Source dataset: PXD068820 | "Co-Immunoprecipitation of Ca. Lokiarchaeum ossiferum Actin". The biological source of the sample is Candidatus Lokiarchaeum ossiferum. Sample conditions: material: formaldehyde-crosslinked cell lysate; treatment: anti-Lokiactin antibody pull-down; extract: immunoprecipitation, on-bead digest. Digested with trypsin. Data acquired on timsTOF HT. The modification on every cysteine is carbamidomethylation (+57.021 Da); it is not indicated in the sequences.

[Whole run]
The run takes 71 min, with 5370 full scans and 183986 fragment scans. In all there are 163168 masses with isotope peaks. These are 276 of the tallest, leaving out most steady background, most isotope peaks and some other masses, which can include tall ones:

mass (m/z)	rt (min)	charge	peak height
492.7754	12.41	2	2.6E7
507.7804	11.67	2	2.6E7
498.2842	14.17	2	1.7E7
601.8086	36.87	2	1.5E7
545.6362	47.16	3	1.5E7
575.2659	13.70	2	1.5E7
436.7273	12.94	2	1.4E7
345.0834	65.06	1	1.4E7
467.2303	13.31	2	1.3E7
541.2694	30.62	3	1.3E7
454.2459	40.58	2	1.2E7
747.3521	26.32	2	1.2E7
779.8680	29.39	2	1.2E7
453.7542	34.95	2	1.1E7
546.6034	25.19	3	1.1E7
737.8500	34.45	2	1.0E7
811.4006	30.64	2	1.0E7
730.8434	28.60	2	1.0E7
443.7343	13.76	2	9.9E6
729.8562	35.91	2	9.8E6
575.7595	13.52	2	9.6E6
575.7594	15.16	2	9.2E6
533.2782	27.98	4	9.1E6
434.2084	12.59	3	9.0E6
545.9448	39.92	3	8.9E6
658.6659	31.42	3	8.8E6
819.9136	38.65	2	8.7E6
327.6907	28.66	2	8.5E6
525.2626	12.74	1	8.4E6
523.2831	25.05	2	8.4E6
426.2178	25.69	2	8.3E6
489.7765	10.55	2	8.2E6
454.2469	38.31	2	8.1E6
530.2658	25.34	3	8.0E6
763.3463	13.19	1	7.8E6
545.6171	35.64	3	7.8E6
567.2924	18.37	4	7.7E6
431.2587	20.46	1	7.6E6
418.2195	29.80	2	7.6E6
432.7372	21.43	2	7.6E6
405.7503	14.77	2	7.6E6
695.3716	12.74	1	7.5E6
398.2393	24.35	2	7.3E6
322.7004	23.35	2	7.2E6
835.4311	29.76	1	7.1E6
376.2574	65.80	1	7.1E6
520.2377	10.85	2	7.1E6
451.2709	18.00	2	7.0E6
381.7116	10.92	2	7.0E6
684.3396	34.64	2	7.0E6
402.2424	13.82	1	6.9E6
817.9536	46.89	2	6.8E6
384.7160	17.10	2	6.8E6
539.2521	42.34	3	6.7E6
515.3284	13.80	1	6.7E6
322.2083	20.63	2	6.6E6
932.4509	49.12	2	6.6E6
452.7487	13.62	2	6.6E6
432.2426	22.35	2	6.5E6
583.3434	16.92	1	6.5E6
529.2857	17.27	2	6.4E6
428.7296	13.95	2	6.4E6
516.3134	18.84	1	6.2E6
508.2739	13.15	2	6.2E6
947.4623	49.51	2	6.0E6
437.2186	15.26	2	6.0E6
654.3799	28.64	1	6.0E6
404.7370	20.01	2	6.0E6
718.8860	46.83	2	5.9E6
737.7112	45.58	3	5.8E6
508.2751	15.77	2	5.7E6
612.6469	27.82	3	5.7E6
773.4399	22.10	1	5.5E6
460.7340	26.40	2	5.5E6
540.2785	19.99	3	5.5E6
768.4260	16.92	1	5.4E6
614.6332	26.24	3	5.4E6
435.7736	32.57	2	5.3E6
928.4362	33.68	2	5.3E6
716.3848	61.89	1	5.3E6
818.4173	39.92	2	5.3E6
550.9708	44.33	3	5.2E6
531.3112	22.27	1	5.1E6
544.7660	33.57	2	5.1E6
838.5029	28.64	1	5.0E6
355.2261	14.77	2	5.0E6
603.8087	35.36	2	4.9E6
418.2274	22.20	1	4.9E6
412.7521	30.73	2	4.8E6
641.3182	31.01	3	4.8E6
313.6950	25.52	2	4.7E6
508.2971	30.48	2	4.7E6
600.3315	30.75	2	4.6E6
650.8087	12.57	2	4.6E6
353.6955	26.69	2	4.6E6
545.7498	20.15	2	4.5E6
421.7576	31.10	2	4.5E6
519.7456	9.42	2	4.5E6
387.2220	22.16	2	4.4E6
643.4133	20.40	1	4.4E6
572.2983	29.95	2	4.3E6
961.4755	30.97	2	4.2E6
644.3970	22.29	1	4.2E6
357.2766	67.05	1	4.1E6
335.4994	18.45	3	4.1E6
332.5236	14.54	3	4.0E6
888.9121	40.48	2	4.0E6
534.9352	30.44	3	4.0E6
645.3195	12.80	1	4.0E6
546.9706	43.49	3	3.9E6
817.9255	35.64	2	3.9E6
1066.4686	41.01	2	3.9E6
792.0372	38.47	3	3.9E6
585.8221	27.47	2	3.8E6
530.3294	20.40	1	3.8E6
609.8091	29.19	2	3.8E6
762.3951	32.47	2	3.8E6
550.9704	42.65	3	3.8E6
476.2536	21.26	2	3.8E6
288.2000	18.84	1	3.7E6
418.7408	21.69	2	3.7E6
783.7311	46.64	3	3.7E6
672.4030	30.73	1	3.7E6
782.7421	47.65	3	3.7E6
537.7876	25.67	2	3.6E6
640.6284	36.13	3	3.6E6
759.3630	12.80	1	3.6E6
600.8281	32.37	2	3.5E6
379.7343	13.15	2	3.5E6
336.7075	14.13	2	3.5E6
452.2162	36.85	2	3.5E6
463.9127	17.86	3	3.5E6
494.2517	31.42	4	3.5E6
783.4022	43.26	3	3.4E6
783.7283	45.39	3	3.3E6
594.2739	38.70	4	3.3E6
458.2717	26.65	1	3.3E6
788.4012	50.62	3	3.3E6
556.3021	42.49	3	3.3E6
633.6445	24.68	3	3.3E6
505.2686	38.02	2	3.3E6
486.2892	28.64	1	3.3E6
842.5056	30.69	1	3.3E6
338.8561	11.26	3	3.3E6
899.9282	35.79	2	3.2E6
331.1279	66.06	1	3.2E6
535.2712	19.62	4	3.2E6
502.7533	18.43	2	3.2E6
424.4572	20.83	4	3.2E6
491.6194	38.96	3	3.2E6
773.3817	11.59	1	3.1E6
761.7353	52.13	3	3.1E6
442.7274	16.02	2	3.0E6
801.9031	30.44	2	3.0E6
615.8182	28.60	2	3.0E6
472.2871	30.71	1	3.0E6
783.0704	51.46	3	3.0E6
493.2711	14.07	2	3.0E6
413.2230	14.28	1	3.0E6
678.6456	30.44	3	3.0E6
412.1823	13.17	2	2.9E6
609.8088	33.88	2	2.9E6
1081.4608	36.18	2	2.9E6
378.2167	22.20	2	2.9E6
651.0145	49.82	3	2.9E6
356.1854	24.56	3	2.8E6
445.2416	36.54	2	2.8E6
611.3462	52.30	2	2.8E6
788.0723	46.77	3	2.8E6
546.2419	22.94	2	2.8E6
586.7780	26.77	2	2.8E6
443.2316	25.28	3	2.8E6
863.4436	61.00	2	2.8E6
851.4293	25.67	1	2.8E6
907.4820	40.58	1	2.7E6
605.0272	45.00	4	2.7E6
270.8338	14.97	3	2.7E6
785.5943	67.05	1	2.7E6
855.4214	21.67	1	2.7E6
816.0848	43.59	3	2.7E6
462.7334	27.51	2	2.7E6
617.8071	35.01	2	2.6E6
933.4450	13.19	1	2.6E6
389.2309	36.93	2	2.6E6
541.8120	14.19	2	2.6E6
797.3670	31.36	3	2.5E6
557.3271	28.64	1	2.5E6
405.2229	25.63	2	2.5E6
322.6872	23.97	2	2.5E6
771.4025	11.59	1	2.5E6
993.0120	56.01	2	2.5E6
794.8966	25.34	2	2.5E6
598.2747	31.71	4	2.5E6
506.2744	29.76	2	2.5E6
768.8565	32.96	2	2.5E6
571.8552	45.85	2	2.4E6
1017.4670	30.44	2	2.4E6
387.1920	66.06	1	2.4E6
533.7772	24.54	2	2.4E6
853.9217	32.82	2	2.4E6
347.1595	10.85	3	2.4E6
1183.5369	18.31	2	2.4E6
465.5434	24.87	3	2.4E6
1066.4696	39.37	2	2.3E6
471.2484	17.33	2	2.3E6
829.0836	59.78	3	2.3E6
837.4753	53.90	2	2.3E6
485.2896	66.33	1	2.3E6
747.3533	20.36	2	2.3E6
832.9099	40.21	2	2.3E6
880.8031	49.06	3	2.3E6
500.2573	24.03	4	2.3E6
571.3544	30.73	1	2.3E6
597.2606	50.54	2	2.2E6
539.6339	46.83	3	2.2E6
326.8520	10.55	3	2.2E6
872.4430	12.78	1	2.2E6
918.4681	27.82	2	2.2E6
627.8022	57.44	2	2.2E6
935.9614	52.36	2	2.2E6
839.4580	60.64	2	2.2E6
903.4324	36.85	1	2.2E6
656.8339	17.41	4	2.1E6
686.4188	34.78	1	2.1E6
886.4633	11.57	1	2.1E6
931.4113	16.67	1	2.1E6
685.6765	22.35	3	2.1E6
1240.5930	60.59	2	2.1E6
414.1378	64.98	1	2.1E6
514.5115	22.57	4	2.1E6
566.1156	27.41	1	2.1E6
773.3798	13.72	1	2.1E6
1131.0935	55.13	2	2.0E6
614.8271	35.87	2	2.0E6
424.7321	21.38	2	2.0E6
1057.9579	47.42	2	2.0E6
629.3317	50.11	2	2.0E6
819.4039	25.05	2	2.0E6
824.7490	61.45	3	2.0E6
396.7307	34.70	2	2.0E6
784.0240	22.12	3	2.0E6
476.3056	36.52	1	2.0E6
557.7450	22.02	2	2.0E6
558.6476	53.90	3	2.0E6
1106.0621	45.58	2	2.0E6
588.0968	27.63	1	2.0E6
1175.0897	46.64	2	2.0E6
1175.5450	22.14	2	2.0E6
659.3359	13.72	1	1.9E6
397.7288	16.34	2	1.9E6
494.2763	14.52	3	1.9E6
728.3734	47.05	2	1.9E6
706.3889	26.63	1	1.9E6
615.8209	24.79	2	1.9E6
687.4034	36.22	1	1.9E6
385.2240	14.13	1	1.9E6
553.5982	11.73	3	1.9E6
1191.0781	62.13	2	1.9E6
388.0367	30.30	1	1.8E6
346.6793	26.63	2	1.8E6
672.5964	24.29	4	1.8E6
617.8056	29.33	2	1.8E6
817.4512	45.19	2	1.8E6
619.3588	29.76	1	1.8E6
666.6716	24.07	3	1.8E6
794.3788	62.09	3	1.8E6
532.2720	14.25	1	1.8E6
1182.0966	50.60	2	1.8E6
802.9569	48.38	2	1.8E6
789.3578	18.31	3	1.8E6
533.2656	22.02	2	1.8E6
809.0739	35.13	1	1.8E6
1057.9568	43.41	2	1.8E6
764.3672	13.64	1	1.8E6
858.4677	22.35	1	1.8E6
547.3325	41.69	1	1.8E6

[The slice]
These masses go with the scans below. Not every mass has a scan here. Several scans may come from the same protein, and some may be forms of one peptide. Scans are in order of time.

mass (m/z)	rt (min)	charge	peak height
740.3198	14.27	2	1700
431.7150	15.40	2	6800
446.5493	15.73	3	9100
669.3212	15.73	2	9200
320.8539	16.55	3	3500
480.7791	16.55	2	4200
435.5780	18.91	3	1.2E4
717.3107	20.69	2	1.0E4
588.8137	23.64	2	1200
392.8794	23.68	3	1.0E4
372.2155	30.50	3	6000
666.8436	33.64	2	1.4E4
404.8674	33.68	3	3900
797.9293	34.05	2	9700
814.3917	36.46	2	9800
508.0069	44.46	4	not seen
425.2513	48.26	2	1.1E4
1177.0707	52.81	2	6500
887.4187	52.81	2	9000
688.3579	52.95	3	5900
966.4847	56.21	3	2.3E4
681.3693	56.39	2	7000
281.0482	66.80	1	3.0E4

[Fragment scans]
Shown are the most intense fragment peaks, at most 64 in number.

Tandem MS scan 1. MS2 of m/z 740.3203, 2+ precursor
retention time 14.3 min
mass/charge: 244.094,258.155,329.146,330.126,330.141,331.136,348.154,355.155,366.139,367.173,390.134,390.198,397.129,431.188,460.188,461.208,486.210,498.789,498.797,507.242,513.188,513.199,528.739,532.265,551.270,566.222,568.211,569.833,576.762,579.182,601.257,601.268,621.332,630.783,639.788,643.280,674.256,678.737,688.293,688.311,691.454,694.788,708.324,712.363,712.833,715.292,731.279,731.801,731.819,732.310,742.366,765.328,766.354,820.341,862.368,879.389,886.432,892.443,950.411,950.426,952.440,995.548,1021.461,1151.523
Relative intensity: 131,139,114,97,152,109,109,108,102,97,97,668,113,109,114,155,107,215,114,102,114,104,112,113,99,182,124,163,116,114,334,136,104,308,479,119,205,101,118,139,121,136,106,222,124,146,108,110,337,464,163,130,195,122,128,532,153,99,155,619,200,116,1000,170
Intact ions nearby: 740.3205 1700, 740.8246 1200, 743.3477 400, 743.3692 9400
Proposed peptide: SNQEAANM[+15.9949]EVDQK (99%)
Fragment ions:
  1021.461 y(9)
  390.198 y(3)
  950.426 y(8)
  879.389 y(7)
  639.788 y(11)(2+)
  601.257 b(6)
  630.783 y(11)-18(2+)
  886.432 y(8)-64
  330.141 b(3)
  244.094 DQ internal
  862.368 y(7)-17
  688.293 y(12)-17(2+)
  329.146 QEA internal
  431.188 y(7)-18(2+)
  708.324 precursor-64(2+)
  513.199 b(5)-17

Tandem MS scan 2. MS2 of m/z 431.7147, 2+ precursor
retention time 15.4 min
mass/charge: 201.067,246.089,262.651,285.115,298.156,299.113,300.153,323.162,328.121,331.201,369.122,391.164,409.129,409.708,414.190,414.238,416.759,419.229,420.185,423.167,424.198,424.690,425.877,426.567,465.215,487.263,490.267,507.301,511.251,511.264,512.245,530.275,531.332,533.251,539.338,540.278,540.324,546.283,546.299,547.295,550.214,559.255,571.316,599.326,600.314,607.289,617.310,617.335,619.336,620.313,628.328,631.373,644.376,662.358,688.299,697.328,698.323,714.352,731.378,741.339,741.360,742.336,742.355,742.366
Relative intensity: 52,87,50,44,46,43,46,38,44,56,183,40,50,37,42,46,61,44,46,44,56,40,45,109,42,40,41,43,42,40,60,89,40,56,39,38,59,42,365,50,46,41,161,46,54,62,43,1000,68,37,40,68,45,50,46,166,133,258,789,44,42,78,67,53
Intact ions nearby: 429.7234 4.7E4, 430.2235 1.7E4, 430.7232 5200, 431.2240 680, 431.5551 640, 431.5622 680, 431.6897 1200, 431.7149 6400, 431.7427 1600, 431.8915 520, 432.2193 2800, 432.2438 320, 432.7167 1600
Proposed peptide: MNANTVGR (65%)
Fragment ions:
  617.335 y(6)
  731.378 y(7)
  546.299 y(5)
  714.352 y(7)-17
  246.089 b(2)
  600.314 y(6)-17
  599.326 y(6)-18
  688.299 b(7)
  299.113 b(3)-18

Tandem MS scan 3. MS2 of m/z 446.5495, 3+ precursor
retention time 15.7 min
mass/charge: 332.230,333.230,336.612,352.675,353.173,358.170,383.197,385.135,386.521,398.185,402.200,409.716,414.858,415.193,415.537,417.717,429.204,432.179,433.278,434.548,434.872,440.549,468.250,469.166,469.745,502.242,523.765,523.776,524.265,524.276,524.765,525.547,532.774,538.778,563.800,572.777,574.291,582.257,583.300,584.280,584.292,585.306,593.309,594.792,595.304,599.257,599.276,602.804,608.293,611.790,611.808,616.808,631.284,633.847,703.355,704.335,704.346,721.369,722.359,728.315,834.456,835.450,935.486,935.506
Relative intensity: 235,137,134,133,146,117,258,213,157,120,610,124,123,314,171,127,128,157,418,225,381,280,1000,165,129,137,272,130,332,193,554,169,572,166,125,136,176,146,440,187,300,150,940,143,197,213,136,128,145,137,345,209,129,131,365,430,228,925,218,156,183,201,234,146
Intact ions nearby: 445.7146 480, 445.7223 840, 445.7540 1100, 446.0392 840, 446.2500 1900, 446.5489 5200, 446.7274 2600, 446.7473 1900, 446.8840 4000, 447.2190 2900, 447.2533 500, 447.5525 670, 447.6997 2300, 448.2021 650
Proposed peptide: DGTETLQCTGKK (99%)
Fragment ions:
  468.250 y(8)(2+)
  593.309 y(5)
  721.369 y(6)
  532.774 y(9)(2+)
  583.300 y(10)(2+)
  704.335 y(6)-17
  433.278 y(4)
  703.355 y(6)-18
  611.808 y(11)(2+)
  524.265 y(9)-17(2+)
  440.549 precursor-18(3+)
  523.765 y(9)-18(2+)
  332.230 y(3)
  385.135 b(4)-18
  834.456 y(7)
  574.291 y(10)-18(2+)
  728.315 b(7)-17
  935.506 y(8)
  599.276 b(6)-18
  352.675 y(6)-17(2+)
  602.804 y(11)-18(2+)

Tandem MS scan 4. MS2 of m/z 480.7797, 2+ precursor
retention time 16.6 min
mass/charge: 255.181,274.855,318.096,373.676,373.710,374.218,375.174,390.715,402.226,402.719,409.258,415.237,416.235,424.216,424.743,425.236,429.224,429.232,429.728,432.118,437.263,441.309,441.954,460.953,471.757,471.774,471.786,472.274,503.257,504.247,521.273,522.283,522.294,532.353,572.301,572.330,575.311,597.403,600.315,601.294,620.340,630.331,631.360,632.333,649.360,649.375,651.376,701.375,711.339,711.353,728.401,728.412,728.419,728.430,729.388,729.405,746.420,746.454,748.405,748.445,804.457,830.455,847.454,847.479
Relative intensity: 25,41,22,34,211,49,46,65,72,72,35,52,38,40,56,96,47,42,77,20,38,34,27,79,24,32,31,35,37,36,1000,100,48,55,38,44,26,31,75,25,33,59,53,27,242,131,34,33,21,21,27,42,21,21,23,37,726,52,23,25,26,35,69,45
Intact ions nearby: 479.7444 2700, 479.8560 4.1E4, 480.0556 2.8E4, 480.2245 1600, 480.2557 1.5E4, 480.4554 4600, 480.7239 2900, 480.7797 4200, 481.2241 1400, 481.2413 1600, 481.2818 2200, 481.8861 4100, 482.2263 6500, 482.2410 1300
Proposed peptide: LTPKPNYK (99%)
Fragment ions:
  521.273 y(4)
  746.420 y(6)
  649.360 y(5)
  373.710 y(6)(2+)
  847.454 y(7)
  415.237 y(7)-18(2+)
  424.216 y(3)
  503.257 y(4)-18
  504.247 y(4)-17
  472.274 precursor-18(2+) 13C
  651.376 b(6)
  471.774 precursor-18(2+)
  632.333 y(5)-17
  729.388 y(6)-17

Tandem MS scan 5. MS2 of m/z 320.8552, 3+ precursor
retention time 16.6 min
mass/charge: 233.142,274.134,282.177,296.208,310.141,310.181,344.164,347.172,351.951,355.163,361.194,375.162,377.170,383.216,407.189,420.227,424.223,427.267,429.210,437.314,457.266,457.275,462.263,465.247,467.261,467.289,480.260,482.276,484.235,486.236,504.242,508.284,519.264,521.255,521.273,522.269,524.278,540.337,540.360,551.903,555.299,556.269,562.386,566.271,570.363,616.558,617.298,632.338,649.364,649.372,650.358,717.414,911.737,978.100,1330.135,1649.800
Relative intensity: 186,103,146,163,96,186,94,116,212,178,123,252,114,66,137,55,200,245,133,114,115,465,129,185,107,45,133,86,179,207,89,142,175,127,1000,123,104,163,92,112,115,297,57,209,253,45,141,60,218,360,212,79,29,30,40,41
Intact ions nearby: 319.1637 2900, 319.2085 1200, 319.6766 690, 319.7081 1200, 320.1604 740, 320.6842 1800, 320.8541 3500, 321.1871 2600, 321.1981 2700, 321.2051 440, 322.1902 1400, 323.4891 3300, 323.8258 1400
Same neutral mass as scan 4, in a different charge state and at about the same time. Recurring here: scan 4's y(3), y(4) and y(5).
Proposed peptide: LTPKPNYK (95%)
Fragment ions:
  521.273 y(4)
  649.364 y(5)
  424.223 y(3)
  310.181 y(2)
  407.189 y(3)-17
  504.242 y(4)-17
  632.338 y(5)-17

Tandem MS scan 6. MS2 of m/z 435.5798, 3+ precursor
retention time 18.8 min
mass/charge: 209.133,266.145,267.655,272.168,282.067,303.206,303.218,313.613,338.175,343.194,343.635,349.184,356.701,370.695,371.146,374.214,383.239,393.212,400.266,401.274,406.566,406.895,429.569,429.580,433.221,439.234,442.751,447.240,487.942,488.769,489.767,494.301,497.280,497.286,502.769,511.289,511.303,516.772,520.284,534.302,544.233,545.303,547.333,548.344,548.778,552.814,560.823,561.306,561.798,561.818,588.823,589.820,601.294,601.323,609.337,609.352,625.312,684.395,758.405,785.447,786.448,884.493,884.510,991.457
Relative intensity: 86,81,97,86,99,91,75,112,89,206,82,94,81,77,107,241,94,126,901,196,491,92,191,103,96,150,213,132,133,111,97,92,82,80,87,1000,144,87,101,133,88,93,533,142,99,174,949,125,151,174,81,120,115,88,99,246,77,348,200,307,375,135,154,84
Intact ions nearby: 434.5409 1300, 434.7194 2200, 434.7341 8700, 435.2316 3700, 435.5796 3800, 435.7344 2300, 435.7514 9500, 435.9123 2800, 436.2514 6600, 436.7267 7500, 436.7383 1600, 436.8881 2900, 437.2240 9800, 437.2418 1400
Proposed peptide: SPVHVTHFPRK (99%)
Fragment ions:
  511.289 y(8)(2+)
  560.823 y(9)(2+)
  400.266 y(3)
  547.333 y(4)
  406.566 y(10)(3+)
  684.395 y(5)
  785.447 y(6)
  609.352 y(10)(2+)
  442.751 y(7)(2+)
  758.405 b(7)
  884.510 y(7)
  534.302 PVHVT internal
  429.580 precursor-18(3+)
  520.284 b(5)
  383.239 y(3)-17
  502.769 y(8)-17(2+)
  266.145 b(3)-18
  370.695 b(7)-18(2+)
  303.218 y(2)

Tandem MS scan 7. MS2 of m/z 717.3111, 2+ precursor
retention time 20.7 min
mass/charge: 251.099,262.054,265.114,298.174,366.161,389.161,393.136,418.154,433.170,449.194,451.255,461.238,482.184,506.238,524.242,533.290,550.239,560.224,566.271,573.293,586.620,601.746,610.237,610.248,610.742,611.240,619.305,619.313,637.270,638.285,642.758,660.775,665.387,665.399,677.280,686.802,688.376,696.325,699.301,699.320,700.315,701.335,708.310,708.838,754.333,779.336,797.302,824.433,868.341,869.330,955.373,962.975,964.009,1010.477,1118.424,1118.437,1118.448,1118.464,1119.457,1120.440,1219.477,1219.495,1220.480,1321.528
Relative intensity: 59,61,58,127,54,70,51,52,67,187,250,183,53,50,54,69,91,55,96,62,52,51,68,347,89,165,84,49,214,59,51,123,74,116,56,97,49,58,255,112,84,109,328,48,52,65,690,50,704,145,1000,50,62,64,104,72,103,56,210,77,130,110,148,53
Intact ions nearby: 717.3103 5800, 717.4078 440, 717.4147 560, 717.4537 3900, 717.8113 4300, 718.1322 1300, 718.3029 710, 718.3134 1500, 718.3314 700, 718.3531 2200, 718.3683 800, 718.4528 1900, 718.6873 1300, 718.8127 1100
Proposed peptide: ITTYSACSTCNR (99%)
Fragment ions:
  955.373 y(8)
  868.341 y(7)
  797.302 y(6)
  610.248 y(10)(2+)
  708.310 precursor-18(2+)
  637.270 y(5)
  449.194 y(3)
  461.238 b(4)-18
  1220.480 y(10) 13C
  1219.477 y(10)
  298.174 b(3)-18
  660.775 y(11)(2+)
  550.239 y(4)
  619.305 b(6)-18
  1118.437 y(9)
  779.336 b(7)-18

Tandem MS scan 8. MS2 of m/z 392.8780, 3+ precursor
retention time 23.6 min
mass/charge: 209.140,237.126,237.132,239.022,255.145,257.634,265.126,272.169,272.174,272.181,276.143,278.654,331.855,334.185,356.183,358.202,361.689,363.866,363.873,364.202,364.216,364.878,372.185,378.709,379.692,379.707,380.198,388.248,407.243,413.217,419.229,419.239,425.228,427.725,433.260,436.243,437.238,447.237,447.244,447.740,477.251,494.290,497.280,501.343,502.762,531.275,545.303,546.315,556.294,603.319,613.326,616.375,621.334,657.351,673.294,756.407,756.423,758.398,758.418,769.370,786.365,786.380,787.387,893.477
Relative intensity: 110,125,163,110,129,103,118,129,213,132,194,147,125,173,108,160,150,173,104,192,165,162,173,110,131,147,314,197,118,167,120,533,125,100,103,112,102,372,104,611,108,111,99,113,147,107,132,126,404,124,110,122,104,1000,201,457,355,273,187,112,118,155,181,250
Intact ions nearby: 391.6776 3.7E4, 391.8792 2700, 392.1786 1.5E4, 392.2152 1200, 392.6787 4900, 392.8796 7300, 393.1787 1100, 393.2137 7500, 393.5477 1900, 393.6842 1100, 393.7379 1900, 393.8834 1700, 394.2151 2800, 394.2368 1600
Against scan 6, the neutral mass is about 128.11 Da lighter. Shared peaks include scan 6's b(7). Shifted by that mass, divided by the ion's charge: that scan's y(5) to 556.294 (y(4) here), y(6) to 657.351 (y(5) here), y(8)(2+) to 447.244 (y(7)(2+) here), y(10)(2+) to 545.303 (y(9)(2+) here), y(10)(3+) to 363.873 (y(9)(3+) here).
Proposed peptide: SPVHVTHFPR (99%)
Fragment ions:
  657.351 y(5)
  419.239 y(3)
  556.294 y(4)
  756.423 y(6)
  758.398 b(7)
  893.477 y(7)
  379.707 b(7)(2+)
  278.654 y(4)(2+)
  545.303 y(9)(2+)
  255.145 y(2)-17
  272.169 y(2)
  603.319 b(6)-18
  378.709 y(6)(2+)
  363.873 y(9)(3+)
  447.244 y(7)(2+)
  621.334 b(6)
  433.260 PVHV internal

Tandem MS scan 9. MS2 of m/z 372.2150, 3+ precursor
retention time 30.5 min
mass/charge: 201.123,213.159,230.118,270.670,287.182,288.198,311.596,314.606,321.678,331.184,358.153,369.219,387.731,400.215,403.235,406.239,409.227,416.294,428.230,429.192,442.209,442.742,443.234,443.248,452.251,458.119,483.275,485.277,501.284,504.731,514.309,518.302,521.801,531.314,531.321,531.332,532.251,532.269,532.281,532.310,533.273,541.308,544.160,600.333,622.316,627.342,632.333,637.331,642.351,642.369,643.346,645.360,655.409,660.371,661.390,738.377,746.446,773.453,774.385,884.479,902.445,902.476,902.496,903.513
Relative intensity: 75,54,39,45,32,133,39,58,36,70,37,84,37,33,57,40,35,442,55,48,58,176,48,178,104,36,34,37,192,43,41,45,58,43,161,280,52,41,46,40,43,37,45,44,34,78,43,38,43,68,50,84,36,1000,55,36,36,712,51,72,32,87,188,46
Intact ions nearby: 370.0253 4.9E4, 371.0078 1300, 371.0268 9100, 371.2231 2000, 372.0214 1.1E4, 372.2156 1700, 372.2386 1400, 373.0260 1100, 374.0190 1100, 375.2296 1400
Proposed peptide: IVEIEDIRK (90%)
Fragment ions:
  660.371 y(5)
  773.453 y(6)
  416.294 y(3)
  501.284 y(8)(2+)
  902.496 y(7)
  443.248 y(7)-18(2+) 13C
  442.742 y(7)-18(2+)
  531.321 y(4)
  884.479 y(7)-18
  213.159 b(2)
  643.346 y(5)-17
  443.234 y(7)-17(2+)
  642.351 y(5)-18
  321.678 y(5)-18(2+)

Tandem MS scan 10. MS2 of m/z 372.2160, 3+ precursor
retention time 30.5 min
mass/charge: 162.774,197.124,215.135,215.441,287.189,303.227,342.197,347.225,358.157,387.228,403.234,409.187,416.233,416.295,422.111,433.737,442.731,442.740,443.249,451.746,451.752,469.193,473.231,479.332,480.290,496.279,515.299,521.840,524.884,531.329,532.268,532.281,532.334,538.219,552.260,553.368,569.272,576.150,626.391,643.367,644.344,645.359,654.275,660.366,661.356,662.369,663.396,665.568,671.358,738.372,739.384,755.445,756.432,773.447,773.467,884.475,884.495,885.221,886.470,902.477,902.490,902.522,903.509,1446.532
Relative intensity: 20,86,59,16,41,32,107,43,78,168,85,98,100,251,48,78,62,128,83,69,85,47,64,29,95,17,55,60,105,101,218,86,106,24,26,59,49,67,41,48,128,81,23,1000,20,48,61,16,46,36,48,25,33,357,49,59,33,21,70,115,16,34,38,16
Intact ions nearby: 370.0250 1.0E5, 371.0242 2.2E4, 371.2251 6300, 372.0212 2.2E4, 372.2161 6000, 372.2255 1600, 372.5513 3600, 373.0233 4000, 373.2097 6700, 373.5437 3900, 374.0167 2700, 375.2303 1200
The same precursor as scan 9 and at about the same time. Recurring here: that scan's y(3), y(4), y(5), y(6) and y(7).
Proposed peptide: IVEIEDIRK (90%)
Fragment ions:
  660.366 y(5)
  773.447 y(6)
  416.295 y(3)
  387.228 y(6)(2+)
  442.740 y(7)-18(2+)
  342.197 b(3)
  531.329 y(4)
  451.752 y(7)(2+)
  358.157 IED internal
  884.475 y(7)-18
  756.432 y(6)-17
  755.445 y(6)-18
  902.490 y(7)

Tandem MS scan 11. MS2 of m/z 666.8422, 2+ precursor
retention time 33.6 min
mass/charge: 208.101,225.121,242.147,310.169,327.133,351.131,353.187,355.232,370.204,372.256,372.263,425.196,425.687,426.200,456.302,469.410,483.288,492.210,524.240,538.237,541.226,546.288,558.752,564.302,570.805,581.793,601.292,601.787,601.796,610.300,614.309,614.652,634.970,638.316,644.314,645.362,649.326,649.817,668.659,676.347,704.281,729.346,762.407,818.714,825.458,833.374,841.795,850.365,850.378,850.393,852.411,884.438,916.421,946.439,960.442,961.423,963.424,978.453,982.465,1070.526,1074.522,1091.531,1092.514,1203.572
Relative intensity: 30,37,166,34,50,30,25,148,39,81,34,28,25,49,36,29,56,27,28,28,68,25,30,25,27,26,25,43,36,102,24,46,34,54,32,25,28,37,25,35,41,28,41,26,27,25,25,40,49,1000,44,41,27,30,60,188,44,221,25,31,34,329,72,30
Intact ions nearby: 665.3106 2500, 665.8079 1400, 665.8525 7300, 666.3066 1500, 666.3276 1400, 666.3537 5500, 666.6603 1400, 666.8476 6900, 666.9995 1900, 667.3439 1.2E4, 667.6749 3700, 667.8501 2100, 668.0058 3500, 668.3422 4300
Proposed peptide: IQLQPDNVDYK (99%)
Fragment ions:
  850.393 y(7)
  1091.531 y(9)
  978.453 y(8)
  961.423 y(8)-17
  242.147 b(2)
  355.232 b(3)
  610.300 y(10)(2+)
  541.226 PDNVD internal
  960.442 y(8)-18
  483.288 b(4)
  638.316 y(5)
  601.787 y(10)-17(2+)
  704.281 PDNVDY internal
  370.204 QLQ internal
  225.121 b(2)-17
  601.796 y(10)-18(2+) 13C
  1074.522 y(9)-17
  310.169 y(2)
  425.196 y(3)
  492.210 NVDY internal
  833.374 y(7)-17
  601.292 y(10)-18(2+)

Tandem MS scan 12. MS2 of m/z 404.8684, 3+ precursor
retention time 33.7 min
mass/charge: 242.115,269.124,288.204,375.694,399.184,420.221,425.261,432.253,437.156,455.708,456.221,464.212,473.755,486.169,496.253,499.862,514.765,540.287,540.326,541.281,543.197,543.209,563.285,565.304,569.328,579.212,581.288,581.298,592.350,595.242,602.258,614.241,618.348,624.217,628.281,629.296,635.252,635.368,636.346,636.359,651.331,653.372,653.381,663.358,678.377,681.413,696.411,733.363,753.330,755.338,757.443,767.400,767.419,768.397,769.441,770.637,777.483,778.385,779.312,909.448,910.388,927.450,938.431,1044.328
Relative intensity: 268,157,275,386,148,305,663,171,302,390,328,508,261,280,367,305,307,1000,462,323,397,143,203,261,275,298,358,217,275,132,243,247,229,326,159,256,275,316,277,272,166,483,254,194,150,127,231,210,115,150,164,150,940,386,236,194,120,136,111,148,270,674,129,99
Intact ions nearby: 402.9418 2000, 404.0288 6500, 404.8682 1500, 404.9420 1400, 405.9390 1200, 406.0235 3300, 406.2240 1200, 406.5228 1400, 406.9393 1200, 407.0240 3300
Proposed peptide: WVCNLDHIR (99%)
Fragment ions:
  540.287 y(4)
  767.419 y(6)
  927.450 y(7)
  425.261 y(3)
  653.372 y(5)
  543.197 b(4)-17
  455.708 y(7)-17(2+)
  375.694 y(6)-17(2+)
  635.368 y(5)-18
  636.346 y(5)-17
  288.204 y(2)
  909.448 y(7)-18

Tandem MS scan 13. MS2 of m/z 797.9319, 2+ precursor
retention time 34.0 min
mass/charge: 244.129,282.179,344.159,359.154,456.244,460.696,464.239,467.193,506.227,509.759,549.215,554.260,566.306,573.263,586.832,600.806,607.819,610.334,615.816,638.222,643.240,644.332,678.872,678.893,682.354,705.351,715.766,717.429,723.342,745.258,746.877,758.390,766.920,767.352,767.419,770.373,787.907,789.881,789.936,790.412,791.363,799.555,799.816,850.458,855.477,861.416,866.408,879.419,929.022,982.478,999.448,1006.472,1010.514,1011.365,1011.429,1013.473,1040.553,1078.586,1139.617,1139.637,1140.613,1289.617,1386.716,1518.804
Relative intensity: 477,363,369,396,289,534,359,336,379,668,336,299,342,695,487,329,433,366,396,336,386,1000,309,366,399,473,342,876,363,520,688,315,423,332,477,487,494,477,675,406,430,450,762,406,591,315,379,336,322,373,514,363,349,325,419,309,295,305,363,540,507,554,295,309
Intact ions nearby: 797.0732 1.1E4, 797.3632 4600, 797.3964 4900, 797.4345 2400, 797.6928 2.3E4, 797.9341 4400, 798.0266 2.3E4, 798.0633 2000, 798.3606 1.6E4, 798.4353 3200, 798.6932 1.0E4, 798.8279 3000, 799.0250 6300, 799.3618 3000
Proposed peptide: INDIVEGHTVQITR (60%)
Fragment ions:
  717.429 y(6)
  1140.613 y(10) 13C
  1139.617 y(10)
  861.416 b(8)-17
  1040.553 y(9)
  456.244 b(4)

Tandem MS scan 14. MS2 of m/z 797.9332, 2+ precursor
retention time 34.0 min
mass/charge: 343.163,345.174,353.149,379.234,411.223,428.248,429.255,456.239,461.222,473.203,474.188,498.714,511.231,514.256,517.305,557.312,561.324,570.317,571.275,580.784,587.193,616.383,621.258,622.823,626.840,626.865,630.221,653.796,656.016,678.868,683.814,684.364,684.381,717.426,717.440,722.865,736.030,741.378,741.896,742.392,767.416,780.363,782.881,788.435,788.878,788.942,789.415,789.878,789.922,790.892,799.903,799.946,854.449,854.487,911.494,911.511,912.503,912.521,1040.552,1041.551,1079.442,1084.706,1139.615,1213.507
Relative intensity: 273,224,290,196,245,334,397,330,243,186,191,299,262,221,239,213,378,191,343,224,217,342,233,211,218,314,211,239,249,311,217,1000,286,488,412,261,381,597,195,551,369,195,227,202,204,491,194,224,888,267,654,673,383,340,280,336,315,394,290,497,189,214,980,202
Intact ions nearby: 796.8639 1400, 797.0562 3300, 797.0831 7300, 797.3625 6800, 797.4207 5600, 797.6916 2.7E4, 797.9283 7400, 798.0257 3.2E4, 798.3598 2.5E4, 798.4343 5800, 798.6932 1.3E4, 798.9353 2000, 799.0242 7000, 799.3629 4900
Proposed peptide: INDIVEGHTVQITR (99%)
Fragment ions:
  684.364 b(6)
  1139.615 y(10)
  741.378 b(7)
  717.426 y(6)
  616.383 y(5)
  854.487 y(7)
  911.511 y(8)
  428.248 a(4)
  456.239 b(4)
  626.865 y(11)(2+)
  1040.552 y(9)
  343.163 b(3)
  517.305 y(4)
  789.415 precursor-17(2+)
  570.317 y(10)(2+)

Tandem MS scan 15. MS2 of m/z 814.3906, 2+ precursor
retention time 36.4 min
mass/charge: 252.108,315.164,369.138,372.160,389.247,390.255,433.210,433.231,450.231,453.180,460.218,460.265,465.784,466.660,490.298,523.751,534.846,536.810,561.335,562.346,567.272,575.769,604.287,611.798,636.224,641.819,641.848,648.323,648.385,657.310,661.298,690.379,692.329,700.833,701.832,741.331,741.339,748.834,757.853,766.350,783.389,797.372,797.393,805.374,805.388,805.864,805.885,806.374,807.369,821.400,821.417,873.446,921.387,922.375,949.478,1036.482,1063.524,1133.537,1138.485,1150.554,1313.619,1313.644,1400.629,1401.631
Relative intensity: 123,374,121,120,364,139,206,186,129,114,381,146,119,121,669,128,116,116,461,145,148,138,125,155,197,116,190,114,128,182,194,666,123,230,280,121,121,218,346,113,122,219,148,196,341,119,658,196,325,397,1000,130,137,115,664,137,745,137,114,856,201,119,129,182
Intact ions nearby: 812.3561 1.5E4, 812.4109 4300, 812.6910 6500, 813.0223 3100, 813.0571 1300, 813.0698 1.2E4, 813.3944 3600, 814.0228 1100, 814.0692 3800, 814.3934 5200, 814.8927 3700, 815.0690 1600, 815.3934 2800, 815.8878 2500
Proposed peptide: INSYSNQMEATLTR (99%)
Fragment ions:
  821.417 y(7)
  1150.554 y(10)
  1063.524 y(9)
  490.298 y(4)
  690.379 y(6)
  949.478 y(8)
  805.885 precursor-17(2+)
  561.335 y(5)
  460.218 b(4)-18
  315.164 b(3)
  389.247 y(3)
  757.853 y(13)(2+)
  805.388 precursor-18(2+)
  807.369 b(7)
  700.833 y(12)(2+)
  748.834 y(13)-18(2+)
  1313.619 y(11)
  661.298 b(6)-18
  657.310 y(11)(2+)
  1401.631 y(12) 13C
  567.272 y(10)-17(2+)
  575.769 y(10)(2+)
  1133.537 y(10)-17
  921.387 b(8)-17
  1400.629 y(12)
  523.751 y(9)-17(2+)
  1138.485 b(10)

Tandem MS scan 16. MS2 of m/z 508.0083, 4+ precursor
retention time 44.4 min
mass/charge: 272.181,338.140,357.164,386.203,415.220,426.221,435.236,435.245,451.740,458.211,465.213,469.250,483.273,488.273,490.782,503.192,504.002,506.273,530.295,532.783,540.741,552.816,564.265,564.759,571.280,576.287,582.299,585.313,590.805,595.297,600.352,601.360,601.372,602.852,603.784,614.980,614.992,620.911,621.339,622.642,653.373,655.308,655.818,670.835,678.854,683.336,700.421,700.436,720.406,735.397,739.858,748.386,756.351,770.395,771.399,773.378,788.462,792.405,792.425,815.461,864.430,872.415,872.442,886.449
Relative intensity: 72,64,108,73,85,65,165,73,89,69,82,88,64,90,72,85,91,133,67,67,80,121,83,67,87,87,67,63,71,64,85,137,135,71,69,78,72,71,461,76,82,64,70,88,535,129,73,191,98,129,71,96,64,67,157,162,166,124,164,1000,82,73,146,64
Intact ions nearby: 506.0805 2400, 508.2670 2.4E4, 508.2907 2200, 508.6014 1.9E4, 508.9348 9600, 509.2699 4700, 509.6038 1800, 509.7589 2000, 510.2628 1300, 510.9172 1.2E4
Proposed peptide: WVCNLDHIRDTIAYPR (99%)
Fragment ions:
  678.854 y(11)(2+)
  621.339 y(10)(2+)
  435.236 y(3)
  792.425 y(13)(2+)
  872.442 y(14)(2+)
  506.273 y(4)
  735.397 y(12)(2+)
  552.816 y(9)(2+)
  720.406 y(6)
  503.192 CNLD internal
  614.980 y(15)(3+)
  655.308 b(10)(2+)

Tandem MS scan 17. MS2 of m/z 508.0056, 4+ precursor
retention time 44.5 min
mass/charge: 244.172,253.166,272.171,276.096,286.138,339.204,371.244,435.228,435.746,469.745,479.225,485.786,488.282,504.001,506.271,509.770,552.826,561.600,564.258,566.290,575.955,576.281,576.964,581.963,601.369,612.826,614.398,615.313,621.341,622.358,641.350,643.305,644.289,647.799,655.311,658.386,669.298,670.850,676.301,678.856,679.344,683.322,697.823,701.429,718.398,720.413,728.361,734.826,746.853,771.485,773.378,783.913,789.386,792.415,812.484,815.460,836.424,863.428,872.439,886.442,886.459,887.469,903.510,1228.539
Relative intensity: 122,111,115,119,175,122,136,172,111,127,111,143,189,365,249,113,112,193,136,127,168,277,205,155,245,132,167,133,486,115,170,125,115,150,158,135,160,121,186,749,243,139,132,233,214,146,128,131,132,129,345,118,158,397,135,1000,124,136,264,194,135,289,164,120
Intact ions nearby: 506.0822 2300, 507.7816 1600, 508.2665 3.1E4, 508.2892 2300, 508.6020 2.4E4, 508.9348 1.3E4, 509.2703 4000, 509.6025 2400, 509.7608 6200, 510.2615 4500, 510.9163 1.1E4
The same precursor as scan 16 and at about the same time. Shared peaks include scan 16's b(10)(2+), y(3), y(4), y(6), y(10)(2+), y(11)(2+), y(13)(2+) and y(14)(2+).
Proposed peptide: WVCNLDHIRDTIAYPR (99%)
Fragment ions:
  678.856 y(11)(2+)
  621.341 y(10)(2+)
  792.415 y(13)(2+)
  872.439 y(14)(2+)
  506.271 y(4)
  435.228 y(3)
  655.311 b(10)(2+)
  789.386 b(13)-17(2+)
  581.963 y(14)(3+)
  720.413 y(6)
  863.428 y(14)-18(2+)
  612.826 y(10)-17(2+)
  783.913 y(13)-17(2+)
  272.171 y(2)

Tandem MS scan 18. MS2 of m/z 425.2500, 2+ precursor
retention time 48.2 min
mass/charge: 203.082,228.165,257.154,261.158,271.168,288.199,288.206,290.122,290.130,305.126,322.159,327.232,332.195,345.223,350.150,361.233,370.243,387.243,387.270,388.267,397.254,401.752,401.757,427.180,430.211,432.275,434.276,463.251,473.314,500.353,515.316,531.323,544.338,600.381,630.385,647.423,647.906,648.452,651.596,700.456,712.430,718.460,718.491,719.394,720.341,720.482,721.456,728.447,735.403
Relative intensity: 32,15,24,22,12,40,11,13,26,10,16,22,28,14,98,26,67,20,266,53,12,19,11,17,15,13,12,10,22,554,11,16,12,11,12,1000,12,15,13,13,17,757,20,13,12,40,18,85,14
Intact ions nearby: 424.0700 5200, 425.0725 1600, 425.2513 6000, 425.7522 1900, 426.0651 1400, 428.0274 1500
Proposed peptide: MAFIVLR (99%)
Fragment ions:
  647.423 y(5)
  718.460 y(6)
  500.353 y(4)
  387.270 y(3)
  350.150 b(3)
  370.243 y(3)-17
  203.082 b(2)
  332.195 AFI internal
  473.314 FIVL internal
  261.158 FI internal
  322.159 a(3)
  288.206 y(2)

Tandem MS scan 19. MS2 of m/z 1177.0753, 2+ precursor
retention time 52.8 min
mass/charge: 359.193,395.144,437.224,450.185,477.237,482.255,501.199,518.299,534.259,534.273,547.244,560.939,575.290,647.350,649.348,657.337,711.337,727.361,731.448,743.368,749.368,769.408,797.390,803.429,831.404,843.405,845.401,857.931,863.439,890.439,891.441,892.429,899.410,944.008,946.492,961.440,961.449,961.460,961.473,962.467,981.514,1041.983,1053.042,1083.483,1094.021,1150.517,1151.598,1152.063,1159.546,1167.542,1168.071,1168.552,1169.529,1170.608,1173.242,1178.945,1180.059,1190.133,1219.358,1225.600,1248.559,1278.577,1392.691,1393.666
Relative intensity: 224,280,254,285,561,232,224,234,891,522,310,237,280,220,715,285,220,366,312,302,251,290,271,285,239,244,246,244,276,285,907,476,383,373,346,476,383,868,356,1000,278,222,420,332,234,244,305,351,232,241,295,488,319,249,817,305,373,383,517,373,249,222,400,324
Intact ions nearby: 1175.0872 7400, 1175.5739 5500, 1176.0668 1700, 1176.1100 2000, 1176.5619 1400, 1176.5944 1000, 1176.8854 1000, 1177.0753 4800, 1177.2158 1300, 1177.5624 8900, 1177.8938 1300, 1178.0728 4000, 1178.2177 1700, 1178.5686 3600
Proposed peptide: YAEANDLLAPEGYGELIGSSQR (90%)
Fragment ions:
  962.467 b(9) 13C
  534.259 y(5)
  961.460 b(9)
  477.237 y(4)
  1168.552 precursor-17(2+)
  1392.691 y(13)
  946.492 y(9)
  1169.529 b(11)-18
  1168.071 precursor-18(2+)
  890.439 b(8)
  575.290 y(11)-17(2+)
  1278.577 y(12)-17
  647.350 y(6)

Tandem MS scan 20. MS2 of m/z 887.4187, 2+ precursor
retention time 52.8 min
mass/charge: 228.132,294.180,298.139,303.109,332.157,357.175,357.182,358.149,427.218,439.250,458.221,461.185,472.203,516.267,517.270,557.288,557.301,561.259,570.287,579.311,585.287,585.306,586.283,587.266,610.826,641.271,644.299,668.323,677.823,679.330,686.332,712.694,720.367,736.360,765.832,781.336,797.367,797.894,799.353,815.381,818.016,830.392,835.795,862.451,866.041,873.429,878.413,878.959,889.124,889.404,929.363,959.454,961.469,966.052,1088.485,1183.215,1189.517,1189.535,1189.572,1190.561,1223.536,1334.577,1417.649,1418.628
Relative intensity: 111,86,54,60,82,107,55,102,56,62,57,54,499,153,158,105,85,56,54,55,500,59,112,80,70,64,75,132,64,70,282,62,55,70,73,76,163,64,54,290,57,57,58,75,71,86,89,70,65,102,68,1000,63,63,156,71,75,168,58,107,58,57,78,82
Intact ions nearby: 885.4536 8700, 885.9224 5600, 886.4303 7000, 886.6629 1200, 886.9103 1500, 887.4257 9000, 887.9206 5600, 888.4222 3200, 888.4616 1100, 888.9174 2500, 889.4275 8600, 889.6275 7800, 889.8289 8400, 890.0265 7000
Proposed peptide: NIEDITEPEFYEFK (99%)
Fragment ions:
  959.454 y(7)
  585.287 b(5)
  472.203 b(4)
  815.381 b(7)
  686.332 b(6)
  1189.535 y(9)
  797.367 b(7)-18
  1088.485 y(8)
  668.323 b(6)-18
  586.283 y(4)
  228.132 b(2)
  357.175 b(3)
  557.288 a(5)
  878.413 precursor-18(2+)
  294.180 y(2)
  1417.649 y(11)
  1334.577 b(11)-17
  830.392 y(13)(2+)

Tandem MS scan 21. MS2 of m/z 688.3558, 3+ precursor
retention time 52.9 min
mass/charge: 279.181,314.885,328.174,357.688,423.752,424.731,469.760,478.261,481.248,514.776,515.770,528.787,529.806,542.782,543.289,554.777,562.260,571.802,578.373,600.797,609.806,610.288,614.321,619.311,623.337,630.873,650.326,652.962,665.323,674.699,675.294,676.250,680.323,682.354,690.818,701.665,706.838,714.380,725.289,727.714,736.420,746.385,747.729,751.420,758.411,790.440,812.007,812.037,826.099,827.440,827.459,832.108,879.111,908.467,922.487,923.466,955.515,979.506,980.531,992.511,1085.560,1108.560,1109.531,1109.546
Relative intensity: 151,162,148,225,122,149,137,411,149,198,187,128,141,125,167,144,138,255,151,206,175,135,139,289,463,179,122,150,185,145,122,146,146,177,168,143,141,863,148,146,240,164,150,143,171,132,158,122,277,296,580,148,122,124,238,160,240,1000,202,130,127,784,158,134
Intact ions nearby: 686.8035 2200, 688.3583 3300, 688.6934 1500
Proposed peptide: TDRIVELQEGGELESFLK (90%)
Fragment ions:
  979.506 y(9)
  714.380 b(6)
  1108.560 y(10)
  827.459 b(7)
  623.337 y(5)
  478.261 b(8)(2+)
  955.515 b(8)
  736.420 y(6)
  922.487 y(8)
  357.688 b(6)(2+)
  682.354 precursor-18(3+)
  609.806 y(11)-18(2+)
  543.289 b(9)(2+) 13C
  481.248 y(9)-18(2+)
  554.777 y(10)(2+)
  610.288 y(11)-17(2+)
  542.782 b(9)(2+)

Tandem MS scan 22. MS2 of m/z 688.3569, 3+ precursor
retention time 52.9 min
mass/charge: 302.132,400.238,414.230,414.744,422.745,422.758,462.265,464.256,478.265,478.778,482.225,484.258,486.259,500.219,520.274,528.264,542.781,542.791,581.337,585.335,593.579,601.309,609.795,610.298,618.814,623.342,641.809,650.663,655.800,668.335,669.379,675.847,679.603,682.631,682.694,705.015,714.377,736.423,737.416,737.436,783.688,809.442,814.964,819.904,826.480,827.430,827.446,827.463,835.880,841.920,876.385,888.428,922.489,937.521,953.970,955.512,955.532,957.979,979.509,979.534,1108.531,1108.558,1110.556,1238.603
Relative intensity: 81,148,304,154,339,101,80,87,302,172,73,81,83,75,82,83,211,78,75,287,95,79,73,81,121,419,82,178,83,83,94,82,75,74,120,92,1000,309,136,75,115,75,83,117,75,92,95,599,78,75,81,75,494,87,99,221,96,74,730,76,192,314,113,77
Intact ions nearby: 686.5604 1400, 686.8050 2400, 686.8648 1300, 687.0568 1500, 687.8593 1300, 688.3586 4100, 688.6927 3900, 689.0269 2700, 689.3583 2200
Same precursor as scan 21 and at about the same time. Recurring here: scan 21's b(8), b(8)(2+), b(9)(2+), y(5), y(6), y(8), y(9) and y(10).
Proposed peptide: TDRIVELQEGGELESFLK (99%)
Fragment ions:
  714.377 b(6)
  979.509 y(9)
  827.463 b(7)
  922.489 y(8)
  623.342 y(5)
  1108.558 y(10)
  736.423 y(6)
  414.230 b(7)(2+)
  478.265 b(8)(2+)
  585.335 b(5)
  955.512 b(8)
  542.781 b(9)(2+)
  618.814 y(11)(2+)
  682.694 precursor-17(3+)
  819.904 b(15)-18(2+)
  937.521 b(8)-18
  486.259 b(4)
  610.298 y(11)-17(2+)
  809.442 b(7)-18
  609.795 y(11)-18(2+)

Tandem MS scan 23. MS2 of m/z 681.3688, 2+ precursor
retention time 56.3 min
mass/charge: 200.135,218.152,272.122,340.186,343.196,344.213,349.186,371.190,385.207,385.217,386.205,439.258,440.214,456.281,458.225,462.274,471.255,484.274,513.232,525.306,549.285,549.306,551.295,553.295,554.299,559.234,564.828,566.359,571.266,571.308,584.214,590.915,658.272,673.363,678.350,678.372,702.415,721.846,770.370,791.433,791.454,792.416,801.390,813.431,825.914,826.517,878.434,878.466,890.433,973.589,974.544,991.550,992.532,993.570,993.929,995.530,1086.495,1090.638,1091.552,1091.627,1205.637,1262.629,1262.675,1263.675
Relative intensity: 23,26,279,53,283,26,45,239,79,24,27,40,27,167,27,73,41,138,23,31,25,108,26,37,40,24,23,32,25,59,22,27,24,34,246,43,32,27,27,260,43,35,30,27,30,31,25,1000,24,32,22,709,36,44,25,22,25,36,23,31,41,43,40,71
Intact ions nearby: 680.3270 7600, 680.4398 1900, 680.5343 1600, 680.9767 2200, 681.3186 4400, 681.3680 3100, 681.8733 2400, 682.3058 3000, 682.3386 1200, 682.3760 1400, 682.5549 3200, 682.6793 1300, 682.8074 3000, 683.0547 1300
Proposed peptide: VGDVLSIESLMAK (99%)
Fragment ions:
  878.466 y(8)
  991.550 y(9)
  343.196 a(4)
  272.122 b(3)
  791.433 y(7)
  678.350 y(6)
  371.190 b(4)
  456.281 a(5)
  484.274 b(5)
  549.306 y(5)
  385.207 GDVL internal
  462.274 y(4)
  571.308 b(6)
  349.186 y(3)
  1205.637 y(11)
  1262.675 y(12)
  553.295 b(6)-18
  1090.638 y(10)
  813.431 b(8)
  218.152 y(2)
  995.530 b(10)-18

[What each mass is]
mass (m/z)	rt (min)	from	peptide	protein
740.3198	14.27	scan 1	SNQEAANM[+15.9949]EVDQK	Replication factor A (A0ABY6HUW6)
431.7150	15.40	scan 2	MNANTVGR (uncertain)	Replication factor A (A0ABY6HUW6), if the peptide is right
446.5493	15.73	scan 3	DGTETLQCTGKK	Asparagine--tRNA ligase (A0ABY6I088)
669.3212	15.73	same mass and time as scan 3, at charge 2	DGTETLQCTGKK	Asparagine--tRNA ligase (A0ABY6I088)
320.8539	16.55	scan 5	LTPKPNYK	Replication factor A (A0ABY6HUW6)
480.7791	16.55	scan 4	LTPKPNYK	Replication factor A (A0ABY6HUW6)
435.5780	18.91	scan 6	SPVHVTHFPRK	Asparagine--tRNA ligase (A0ABY6I088)
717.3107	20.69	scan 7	ITTYSACSTCNR	Replication factor A (A0ABY6HUW6)
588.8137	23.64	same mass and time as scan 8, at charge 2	SPVHVTHFPR	Asparagine--tRNA ligase (A0ABY6I088)
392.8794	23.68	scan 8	SPVHVTHFPR	Asparagine--tRNA ligase (A0ABY6I088)
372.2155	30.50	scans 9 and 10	IVEIEDIRK	Replication factor A (A0ABY6HUW6)
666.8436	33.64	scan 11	IQLQPDNVDYK	Replication factor A (A0ABY6HUW6)
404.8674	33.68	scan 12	WVCNLDHIR	Asparagine--tRNA ligase (A0ABY6I088)
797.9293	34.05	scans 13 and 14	INDIVEGHTVQITR	Replication factor A (A0ABY6HUW6)
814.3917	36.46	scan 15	INSYSNQMEATLTR	Replication factor A (A0ABY6HUW6)
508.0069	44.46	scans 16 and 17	WVCNLDHIRDTIAYPR	Asparagine--tRNA ligase (A0ABY6I088)
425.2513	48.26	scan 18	MAFIVLR	Asparagine--tRNA ligase (A0ABY6I088)
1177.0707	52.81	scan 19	YAEANDLLAPEGYGELIGSSQR	Asparagine--tRNA ligase (A0ABY6I088)
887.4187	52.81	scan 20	NIEDITEPEFYEFK	Replication factor A (A0ABY6HUW6)
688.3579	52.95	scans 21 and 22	TDRIVELQEGGELESFLK	Replication factor A (A0ABY6HUW6)
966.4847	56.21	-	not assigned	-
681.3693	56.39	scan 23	VGDVLSIESLMAK	Replication factor A (A0ABY6HUW6)
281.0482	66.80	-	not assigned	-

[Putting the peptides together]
- Scans 1, 4, 5, 7, 9, 10, 11, 14, 15, 20, 21, 22 and 23: 10 peptides of Replication factor A (NEF87_002666, A0ABY6HUW6). These scans cover residues 55-67, 83-91, 163-173, 248-269, 372-398, 431-444, 454-465 and 512-529 of its 579 residues. Scans 2 and 13 may belong here too.
- Scans 3, 6, 8, 12, 16, 17, 18 and 19: 7 peptides of Asparagine--tRNA ligase (NEF87_004514, A0ABY6I088). These scans cover residues 38-56, 319-329, 342-363 and 411-426 of its 433 residues.